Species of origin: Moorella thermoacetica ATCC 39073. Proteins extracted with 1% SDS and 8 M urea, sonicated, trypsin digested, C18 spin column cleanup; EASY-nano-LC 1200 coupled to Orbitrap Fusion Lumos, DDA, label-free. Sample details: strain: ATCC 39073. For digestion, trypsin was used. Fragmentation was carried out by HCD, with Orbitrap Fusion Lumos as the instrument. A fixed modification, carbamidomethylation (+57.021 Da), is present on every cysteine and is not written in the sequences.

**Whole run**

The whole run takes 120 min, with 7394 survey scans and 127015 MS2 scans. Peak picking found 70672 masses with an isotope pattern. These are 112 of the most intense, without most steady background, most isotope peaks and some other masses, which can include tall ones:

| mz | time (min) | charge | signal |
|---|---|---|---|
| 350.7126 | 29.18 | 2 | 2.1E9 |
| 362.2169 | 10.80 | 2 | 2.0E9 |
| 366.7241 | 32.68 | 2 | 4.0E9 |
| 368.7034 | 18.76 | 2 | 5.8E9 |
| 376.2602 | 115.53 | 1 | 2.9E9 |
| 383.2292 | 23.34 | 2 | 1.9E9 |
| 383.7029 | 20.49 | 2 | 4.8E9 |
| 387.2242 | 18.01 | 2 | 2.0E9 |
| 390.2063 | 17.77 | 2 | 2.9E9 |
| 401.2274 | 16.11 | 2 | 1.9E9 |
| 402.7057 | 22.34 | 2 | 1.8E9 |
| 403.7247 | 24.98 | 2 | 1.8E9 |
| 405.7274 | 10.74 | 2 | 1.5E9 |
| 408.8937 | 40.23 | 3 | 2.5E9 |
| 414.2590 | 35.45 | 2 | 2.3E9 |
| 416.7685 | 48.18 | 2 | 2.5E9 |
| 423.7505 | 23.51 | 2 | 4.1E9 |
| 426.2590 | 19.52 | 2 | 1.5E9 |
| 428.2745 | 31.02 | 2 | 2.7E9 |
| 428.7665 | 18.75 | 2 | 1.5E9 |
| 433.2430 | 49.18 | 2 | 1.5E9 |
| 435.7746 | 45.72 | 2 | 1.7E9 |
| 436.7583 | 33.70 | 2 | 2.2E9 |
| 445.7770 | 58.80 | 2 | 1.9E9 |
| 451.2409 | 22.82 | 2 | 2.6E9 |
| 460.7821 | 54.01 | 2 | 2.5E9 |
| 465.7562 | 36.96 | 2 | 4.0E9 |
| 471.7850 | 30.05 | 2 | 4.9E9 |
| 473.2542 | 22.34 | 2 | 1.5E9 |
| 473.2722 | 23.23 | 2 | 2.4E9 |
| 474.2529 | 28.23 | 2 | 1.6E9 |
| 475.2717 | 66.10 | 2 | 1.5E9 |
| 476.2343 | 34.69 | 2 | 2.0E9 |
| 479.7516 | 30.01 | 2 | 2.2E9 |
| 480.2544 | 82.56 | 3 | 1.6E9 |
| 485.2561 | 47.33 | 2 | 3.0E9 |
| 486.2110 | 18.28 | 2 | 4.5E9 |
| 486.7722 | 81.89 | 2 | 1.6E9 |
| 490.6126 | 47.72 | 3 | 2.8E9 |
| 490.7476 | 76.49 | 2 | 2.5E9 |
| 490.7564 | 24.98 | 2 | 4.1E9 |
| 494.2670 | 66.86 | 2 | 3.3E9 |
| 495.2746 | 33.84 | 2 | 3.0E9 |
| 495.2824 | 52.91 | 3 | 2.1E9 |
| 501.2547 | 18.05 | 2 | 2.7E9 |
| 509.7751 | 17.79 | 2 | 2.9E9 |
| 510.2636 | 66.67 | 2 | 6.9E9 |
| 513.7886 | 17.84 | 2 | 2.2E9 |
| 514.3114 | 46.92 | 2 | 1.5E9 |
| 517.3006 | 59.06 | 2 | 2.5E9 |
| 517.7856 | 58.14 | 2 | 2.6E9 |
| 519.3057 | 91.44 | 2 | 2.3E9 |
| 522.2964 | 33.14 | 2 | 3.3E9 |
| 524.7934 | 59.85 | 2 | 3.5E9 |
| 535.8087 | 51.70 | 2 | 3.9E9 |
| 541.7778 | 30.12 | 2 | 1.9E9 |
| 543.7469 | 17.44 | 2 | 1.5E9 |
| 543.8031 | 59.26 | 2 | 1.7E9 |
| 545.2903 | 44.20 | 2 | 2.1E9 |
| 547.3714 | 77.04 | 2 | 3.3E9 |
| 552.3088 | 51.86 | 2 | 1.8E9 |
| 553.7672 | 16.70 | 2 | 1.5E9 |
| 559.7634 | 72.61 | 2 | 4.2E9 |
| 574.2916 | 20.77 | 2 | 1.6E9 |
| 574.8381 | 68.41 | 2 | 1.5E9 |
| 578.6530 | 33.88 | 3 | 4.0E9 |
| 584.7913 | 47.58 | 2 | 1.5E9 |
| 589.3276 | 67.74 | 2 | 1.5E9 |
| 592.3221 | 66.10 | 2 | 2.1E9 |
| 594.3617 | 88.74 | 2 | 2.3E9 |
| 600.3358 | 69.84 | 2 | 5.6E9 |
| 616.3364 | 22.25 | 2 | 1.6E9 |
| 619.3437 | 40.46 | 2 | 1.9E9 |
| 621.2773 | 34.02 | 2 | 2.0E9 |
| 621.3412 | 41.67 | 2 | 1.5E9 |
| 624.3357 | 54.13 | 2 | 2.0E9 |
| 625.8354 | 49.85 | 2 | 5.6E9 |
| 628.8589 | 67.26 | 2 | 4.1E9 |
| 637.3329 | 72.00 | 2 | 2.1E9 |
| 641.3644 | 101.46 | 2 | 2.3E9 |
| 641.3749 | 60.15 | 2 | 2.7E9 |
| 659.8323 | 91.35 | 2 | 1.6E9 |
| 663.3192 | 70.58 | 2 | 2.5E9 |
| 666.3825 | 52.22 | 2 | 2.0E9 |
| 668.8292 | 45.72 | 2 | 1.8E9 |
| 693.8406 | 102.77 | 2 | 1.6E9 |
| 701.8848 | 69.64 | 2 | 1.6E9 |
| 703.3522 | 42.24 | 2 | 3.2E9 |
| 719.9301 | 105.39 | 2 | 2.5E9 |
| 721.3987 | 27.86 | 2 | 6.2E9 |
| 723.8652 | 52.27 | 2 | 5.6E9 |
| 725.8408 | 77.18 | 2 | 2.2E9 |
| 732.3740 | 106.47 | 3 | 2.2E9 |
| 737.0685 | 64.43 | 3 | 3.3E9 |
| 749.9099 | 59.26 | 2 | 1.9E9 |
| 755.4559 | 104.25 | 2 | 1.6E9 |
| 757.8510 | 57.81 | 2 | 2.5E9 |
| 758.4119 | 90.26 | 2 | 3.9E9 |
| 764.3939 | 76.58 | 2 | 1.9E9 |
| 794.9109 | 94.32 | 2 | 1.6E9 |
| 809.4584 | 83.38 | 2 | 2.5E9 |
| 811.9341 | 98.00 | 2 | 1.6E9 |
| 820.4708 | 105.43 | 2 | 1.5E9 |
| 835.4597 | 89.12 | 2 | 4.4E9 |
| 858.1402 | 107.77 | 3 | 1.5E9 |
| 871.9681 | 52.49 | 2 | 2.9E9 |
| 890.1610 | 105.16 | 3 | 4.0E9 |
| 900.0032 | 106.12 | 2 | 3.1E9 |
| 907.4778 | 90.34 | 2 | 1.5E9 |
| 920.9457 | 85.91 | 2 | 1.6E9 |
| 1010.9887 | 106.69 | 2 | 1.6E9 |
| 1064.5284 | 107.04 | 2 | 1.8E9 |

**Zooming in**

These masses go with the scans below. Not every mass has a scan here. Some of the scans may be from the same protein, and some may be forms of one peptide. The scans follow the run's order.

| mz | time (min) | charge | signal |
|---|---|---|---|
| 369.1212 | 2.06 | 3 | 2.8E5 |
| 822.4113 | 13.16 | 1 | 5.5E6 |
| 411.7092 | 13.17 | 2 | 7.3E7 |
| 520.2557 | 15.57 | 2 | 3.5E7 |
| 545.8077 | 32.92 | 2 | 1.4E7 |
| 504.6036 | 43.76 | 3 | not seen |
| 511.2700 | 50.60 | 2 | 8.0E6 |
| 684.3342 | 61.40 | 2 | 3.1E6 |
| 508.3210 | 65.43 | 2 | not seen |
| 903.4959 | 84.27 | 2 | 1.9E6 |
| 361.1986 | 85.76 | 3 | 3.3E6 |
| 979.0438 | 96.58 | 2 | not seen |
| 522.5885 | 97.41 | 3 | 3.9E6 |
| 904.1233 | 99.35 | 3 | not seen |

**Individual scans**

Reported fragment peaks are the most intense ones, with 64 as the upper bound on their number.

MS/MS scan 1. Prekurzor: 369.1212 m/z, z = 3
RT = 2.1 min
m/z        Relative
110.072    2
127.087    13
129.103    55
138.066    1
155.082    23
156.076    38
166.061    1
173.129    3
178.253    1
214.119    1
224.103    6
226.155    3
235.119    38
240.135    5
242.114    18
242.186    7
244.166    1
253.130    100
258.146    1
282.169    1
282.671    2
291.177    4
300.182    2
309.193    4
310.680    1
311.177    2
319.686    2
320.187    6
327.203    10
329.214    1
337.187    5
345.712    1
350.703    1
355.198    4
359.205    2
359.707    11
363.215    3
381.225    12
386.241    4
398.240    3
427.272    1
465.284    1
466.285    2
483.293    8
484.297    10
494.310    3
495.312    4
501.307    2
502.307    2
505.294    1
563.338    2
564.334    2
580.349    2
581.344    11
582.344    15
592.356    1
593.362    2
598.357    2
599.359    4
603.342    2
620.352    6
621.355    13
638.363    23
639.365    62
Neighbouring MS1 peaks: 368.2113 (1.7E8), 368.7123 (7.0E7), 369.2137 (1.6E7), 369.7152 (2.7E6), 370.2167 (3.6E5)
Peptide: unknown

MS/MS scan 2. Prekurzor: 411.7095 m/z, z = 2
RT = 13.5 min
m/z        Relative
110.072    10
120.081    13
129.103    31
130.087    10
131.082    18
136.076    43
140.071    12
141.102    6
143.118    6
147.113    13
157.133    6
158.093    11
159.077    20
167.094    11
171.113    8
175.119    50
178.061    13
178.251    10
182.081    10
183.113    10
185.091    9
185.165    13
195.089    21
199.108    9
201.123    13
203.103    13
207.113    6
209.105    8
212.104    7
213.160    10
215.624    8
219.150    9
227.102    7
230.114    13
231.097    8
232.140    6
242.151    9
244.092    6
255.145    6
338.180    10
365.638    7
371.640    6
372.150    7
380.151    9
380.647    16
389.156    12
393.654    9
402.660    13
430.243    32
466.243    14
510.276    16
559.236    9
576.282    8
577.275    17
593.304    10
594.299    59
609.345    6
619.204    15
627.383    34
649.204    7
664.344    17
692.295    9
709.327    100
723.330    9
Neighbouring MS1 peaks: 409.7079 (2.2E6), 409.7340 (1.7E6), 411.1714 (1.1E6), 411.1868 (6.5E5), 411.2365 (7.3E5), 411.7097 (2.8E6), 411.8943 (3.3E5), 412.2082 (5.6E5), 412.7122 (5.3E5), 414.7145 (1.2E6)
Peptide: SAAYPTGR (98%)
Source protein: DEAD/DEAH box helicase-like protein (Moth_0224, Q2RLY0)
Interpreted peaks: 175.119 y(1), 232.140 y(2), 430.243 y(4), 215.624 y(4) 2+, 593.304 y(5), 664.344 y(6), 159.077 b(2), 230.114 b(3), 158.093 y(1)-NH3, 207.113 y(4)-NH3 2+, 576.282 y(5)-NH3, 212.104 b(3)-H2O, 131.082 a(2), 136.076 imm. Y

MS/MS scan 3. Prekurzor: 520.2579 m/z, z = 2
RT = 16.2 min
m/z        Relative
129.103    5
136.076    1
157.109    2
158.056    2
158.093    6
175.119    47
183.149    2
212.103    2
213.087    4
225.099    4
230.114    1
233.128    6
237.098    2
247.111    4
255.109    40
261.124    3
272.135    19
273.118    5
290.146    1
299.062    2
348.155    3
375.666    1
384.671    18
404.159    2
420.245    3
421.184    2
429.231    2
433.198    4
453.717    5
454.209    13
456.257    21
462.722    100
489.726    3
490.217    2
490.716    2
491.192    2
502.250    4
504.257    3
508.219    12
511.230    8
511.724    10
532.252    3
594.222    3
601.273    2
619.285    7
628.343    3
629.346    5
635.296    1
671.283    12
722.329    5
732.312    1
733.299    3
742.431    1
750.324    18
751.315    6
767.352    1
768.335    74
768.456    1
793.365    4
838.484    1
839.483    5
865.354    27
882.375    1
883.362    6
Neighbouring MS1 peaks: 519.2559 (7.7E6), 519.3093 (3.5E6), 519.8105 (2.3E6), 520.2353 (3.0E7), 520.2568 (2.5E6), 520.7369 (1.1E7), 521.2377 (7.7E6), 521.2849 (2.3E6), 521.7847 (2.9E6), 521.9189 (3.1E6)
Peptide: no peptide assigned
A peptide near this m/z would explain some peaks: DRPYSMDR, 2+, precursor 520.24. Ions: 175.119 y(1), 272.135 b(2), 290.146 y(2), 421.184 y(3), 508.219 y(4), 532.252 b(4), 619.285 b(5), 671.283 y(5), 750.324 b(6), 768.335 y(6), 865.354 b(7)

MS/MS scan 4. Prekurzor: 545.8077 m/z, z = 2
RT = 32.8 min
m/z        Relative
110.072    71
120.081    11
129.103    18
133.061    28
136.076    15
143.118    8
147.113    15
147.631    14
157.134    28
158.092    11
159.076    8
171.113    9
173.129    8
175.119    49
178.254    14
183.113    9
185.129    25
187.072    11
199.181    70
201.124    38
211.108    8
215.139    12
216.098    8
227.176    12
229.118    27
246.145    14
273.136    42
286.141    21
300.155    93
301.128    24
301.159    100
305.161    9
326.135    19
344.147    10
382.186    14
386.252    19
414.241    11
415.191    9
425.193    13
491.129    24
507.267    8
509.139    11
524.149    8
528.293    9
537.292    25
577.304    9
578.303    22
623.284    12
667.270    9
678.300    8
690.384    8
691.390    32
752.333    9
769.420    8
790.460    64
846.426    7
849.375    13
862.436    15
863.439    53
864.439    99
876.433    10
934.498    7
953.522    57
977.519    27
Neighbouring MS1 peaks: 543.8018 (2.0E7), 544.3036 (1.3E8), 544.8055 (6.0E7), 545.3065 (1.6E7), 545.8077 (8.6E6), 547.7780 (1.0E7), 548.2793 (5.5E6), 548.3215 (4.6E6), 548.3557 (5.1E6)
Peptide: REEVIAAFR (90%)
Source protein: DEAD/DEAH box helicase-like protein (Moth_0224, Q2RLY0)
Interpreted peaks: 175.119 y(1), 934.498 y(8), 415.191 b(3), 769.420 b(7), 158.092 y(1)-NH3, 305.161 y(2)-NH3, 537.292 precursor-NH3 2+, 120.081 imm. F

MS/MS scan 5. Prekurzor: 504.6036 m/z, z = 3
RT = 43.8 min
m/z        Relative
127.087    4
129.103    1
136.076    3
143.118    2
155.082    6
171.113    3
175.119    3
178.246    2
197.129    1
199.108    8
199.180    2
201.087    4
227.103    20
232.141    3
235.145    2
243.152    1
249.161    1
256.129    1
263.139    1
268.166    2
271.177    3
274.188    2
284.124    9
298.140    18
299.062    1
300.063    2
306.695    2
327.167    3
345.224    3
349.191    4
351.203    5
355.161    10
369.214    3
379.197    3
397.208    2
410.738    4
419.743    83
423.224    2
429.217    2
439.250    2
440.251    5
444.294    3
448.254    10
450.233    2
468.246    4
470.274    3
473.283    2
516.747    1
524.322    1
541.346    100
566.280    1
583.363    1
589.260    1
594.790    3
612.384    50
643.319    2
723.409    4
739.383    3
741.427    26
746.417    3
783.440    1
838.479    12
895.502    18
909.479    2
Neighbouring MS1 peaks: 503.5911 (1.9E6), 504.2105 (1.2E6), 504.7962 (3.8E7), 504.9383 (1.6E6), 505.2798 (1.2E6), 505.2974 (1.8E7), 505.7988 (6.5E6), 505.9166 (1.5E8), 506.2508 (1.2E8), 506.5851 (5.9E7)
Peptide: LLPGVGYDPDGRPR (90%)
Source protein: DEAD/DEAH box helicase-like protein (Moth_0224, Q2RLY0)
Interpreted peaks: 175.119 y(1), 243.152 y(4) 2+, 349.191 y(6) 2+, 516.747 y(9) 2+, 566.280 y(10) 2+, 594.790 y(11) 2+, 643.319 y(12) 2+, 429.217 y(12) 3+, 199.180 a(2), 136.076 imm. Y
Likely co-fragmented peptide: LGPEAPVLGR, 2+, precursor 504.80. Ions: 171.113 b(2), 232.141 y(2), 268.166 b(3), 345.224 y(3), 397.208 b(4), 444.294 y(4), 468.246 b(5), 541.346 y(5), 612.384 y(6), 741.427 y(7), 838.479 y(8), 895.502 y(9)

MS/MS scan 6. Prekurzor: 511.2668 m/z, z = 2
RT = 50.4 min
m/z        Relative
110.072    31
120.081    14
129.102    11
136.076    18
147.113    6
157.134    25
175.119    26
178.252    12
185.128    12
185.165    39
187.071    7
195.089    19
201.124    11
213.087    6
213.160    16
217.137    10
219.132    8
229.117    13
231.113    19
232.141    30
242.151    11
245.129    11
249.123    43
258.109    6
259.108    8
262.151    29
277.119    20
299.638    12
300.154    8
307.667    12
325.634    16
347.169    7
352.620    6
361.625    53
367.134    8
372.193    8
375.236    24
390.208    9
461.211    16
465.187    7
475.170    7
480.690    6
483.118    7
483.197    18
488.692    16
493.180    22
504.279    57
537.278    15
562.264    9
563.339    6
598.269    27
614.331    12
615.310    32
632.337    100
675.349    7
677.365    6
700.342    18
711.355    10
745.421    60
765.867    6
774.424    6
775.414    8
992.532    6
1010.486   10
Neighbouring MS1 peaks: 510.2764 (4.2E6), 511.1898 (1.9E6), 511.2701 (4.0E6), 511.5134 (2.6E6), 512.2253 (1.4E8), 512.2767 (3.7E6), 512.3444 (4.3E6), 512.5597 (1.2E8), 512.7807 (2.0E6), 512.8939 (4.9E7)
Peptide: EFIQELSR (90%)
Source protein: PIN domain-containing protein (Moth_0885, Q2RK37)
Interpreted peaks: 175.119 y(1), 262.151 y(2), 375.236 y(3), 504.279 y(4), 632.337 y(5), 745.421 y(6), 277.119 b(2), 614.331 y(5)-H2O, 615.310 y(5)-NH3, 307.667 y(5)-H2O 2+, 259.108 b(2)-H2O, 372.193 b(3)-H2O, 249.123 a(2), 201.124 LS internal, 242.151 IQ internal, 258.109 QE internal, 120.081 imm. F

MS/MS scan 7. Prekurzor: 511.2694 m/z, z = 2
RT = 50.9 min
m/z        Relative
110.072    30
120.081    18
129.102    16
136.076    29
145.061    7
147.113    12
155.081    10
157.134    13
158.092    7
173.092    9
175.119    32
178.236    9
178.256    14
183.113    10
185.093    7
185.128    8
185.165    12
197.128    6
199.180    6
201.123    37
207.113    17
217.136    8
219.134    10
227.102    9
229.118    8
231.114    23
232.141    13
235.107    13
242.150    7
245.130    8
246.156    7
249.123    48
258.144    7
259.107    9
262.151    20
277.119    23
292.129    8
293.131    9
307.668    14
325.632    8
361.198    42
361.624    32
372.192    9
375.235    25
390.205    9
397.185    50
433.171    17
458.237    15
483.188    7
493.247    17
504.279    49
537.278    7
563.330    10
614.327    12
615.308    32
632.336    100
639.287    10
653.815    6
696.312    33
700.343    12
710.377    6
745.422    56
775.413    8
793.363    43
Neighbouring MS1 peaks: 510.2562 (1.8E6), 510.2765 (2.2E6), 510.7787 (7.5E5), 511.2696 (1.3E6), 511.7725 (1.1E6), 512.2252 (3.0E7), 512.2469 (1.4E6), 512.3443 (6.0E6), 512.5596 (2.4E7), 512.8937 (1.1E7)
The same precursor as scan 6 and at about the same time. The peaks in common include scan 6's b(2), y(1), y(2), y(3), y(4), y(5) and y(6).
Peptide: EFIQELSR (99%)
Source protein: PIN domain-containing protein (Moth_0885, Q2RK37)
Interpreted peaks: 175.119 y(1), 262.151 y(2), 375.235 y(3), 504.279 y(4), 632.336 y(5), 745.422 y(6), 277.119 b(2), 390.205 b(3), 158.092 y(1)-NH3, 614.327 y(5)-H2O, 615.308 y(5)-NH3, 307.668 y(5)-H2O 2+, 259.107 b(2)-H2O, 372.192 b(3)-H2O, 249.123 a(2), 120.081 imm. F

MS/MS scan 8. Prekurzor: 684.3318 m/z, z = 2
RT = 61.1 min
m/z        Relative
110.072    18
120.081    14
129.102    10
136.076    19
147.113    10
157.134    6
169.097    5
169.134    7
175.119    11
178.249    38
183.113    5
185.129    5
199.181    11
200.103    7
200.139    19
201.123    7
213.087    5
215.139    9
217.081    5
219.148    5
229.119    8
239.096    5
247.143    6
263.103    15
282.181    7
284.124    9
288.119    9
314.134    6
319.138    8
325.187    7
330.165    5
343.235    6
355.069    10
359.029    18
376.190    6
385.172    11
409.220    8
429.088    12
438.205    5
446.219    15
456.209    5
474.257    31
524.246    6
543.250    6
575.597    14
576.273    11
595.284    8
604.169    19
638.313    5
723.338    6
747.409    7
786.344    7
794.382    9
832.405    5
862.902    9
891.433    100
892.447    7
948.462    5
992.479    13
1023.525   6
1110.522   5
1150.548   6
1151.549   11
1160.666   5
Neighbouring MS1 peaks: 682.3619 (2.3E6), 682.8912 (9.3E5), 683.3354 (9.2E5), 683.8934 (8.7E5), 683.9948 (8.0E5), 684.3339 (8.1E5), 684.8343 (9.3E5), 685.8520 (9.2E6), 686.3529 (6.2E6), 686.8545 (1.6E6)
Peptide: FDLTPAQADAYR (99%)
Source protein: DEAD/DEAH box helicase-like protein (Moth_0224, Q2RLY0)
Interpreted peaks: 175.119 y(1), 409.220 y(3), 524.246 y(4), 595.284 y(5), 723.338 y(6), 794.382 y(7), 891.433 y(8), 446.219 y(8) 2+, 992.479 y(9), 263.103 b(2), 376.190 b(3), 330.165 DLT internal, 120.081 imm. F, 136.076 imm. Y

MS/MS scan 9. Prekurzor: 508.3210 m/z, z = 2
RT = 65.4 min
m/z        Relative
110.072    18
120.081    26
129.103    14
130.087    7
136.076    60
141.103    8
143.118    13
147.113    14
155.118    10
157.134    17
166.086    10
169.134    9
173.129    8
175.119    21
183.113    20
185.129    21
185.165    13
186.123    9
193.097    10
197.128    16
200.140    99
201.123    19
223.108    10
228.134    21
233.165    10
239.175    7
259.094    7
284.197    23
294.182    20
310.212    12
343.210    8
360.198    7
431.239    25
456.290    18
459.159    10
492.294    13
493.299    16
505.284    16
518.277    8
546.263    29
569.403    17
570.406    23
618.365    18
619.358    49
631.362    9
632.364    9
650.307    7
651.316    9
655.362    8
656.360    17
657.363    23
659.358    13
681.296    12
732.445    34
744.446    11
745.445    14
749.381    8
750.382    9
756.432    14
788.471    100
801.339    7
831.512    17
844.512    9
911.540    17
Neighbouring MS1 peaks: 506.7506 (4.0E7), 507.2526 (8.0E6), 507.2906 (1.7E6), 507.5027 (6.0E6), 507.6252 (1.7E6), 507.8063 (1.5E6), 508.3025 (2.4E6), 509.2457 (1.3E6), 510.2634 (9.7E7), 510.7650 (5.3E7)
Peptide: LAVIYLPAR (99%)
Source protein: DEAD/DEAH box helicase-like protein (Moth_0224, Q2RLY0)
Interpreted peaks: 175.119 y(1), 343.210 y(3), 456.290 y(4), 619.358 y(5), 732.445 y(6), 831.512 y(7), 185.129 b(2), 284.197 b(3), 157.134 a(2), 136.076 imm. Y

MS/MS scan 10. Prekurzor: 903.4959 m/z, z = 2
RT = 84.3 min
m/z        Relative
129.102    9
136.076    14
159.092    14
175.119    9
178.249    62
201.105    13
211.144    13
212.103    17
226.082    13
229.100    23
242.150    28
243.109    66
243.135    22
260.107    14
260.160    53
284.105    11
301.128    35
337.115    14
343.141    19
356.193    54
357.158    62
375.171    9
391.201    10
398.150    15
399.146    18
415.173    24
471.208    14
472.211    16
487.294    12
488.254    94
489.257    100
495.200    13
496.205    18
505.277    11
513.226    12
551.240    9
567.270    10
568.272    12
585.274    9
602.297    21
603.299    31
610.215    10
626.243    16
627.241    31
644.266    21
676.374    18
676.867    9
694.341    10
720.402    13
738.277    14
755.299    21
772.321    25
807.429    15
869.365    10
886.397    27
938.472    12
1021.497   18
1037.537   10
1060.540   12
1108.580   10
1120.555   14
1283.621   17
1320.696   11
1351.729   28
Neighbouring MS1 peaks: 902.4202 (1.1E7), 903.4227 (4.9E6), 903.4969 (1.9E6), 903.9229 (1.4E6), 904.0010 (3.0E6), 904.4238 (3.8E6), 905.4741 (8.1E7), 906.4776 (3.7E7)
Peptide: not identified

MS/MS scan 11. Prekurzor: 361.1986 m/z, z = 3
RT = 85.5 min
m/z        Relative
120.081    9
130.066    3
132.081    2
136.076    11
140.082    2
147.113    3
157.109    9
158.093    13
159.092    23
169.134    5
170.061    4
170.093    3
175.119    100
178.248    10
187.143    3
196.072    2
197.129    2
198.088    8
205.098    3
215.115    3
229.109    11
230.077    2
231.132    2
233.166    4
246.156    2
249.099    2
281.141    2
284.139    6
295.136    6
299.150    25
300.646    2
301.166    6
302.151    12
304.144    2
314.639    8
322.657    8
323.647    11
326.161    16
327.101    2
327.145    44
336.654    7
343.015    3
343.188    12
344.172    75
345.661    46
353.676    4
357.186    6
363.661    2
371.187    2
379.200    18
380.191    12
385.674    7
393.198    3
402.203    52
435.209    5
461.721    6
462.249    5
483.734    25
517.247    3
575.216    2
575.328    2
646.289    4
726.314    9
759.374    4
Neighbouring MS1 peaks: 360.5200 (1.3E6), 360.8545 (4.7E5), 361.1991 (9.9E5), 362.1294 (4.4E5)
Peptide: unknown

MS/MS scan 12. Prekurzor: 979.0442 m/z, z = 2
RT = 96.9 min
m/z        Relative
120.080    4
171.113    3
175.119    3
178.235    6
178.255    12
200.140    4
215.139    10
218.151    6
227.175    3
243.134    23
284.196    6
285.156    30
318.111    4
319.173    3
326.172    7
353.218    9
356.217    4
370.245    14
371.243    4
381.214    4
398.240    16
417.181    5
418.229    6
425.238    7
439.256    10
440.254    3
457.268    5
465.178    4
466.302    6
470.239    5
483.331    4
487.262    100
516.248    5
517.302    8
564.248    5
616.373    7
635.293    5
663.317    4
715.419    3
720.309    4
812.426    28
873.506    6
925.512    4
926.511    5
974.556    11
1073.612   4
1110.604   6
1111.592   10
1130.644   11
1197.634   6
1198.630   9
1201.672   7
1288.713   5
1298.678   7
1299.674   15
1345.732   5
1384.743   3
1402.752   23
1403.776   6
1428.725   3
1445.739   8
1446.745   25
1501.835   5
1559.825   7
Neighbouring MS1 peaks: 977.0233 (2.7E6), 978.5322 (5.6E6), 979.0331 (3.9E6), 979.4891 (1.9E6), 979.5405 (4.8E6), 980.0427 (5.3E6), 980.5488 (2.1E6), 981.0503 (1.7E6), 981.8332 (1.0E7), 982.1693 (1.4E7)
Peptide: not identified
A peptide near this m/z would explain some peaks: IELTVGGSAGVTGTVVVAEAK, 2+, precursor 979.54. Ions: 218.151 y(2), 243.134 b(2), 356.217 b(3), 418.229 y(4), 457.268 b(4), 517.302 y(5), 873.506 y(9), 974.556 y(10), 1130.644 y(12), 1201.672 y(13), 1288.713 y(14), 1345.732 y(15), 1402.752 y(16)

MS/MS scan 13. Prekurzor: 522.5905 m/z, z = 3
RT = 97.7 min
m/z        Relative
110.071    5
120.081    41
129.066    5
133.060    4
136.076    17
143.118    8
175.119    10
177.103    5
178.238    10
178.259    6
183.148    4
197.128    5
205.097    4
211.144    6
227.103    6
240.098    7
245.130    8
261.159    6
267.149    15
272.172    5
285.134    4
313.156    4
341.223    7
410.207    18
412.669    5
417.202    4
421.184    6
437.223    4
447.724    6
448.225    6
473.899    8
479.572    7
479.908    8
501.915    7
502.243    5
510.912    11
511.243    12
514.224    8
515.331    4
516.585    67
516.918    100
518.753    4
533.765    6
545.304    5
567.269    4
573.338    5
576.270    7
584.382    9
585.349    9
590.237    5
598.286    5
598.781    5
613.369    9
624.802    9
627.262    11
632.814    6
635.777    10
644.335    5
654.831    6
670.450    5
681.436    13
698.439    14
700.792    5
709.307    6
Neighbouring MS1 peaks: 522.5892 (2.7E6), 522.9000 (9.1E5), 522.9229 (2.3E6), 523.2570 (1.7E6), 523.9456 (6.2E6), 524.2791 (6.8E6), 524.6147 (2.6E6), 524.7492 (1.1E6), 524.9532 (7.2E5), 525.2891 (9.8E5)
Peptide: no confident match

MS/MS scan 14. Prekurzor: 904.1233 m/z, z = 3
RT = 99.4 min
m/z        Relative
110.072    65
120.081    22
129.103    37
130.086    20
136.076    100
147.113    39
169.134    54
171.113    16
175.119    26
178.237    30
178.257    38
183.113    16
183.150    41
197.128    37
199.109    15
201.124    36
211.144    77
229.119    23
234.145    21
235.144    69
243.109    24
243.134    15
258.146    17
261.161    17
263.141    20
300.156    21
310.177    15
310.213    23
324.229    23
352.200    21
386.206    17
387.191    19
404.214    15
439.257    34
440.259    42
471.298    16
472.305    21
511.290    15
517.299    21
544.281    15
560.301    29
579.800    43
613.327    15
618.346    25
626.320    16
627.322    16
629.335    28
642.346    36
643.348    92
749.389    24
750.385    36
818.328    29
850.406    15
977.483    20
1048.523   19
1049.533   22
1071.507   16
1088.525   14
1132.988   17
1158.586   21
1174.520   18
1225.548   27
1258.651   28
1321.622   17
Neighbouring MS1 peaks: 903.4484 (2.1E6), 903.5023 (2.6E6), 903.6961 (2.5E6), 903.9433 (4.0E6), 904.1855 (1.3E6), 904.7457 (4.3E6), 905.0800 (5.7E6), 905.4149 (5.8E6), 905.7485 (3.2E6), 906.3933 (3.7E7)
Peptide: unidentified

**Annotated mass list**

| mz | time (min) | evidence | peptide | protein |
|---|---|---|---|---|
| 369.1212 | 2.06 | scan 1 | unlabelled | - |
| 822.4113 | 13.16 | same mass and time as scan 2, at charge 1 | SAAYPTGR | DEAD/DEAH box helicase-like protein (Q2RLY0) |
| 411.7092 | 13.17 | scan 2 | SAAYPTGR | DEAD/DEAH box helicase-like protein (Q2RLY0) |
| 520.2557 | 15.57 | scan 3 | unlabelled | - |
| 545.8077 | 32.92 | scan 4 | REEVIAAFR | DEAD/DEAH box helicase-like protein (Q2RLY0) |
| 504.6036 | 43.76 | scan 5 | LLPGVGYDPDGRPR | DEAD/DEAH box helicase-like protein (Q2RLY0) |
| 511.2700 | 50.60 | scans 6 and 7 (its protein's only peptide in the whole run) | EFIQELSR | PIN domain-containing protein (Q2RK37) (rests on one peptide) |
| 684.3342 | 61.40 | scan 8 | FDLTPAQADAYR | DEAD/DEAH box helicase-like protein (Q2RLY0) |
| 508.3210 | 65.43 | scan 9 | LAVIYLPAR | DEAD/DEAH box helicase-like protein (Q2RLY0) |
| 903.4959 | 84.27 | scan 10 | unlabelled | - |
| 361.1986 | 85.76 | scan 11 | unlabelled | - |
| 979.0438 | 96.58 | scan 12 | unlabelled | - |
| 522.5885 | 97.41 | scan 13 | unlabelled | - |
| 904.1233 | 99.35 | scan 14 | unlabelled | - |

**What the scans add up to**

- Scans 2, 4, 5, 8 and 9: 5 peptides of DEAD/DEAH box helicase-like protein (Moth_0224, Q2RLY0). These scans cover residues 20-33, 99-110, 262-270, 354-362 and 412-419 of its 453 residues.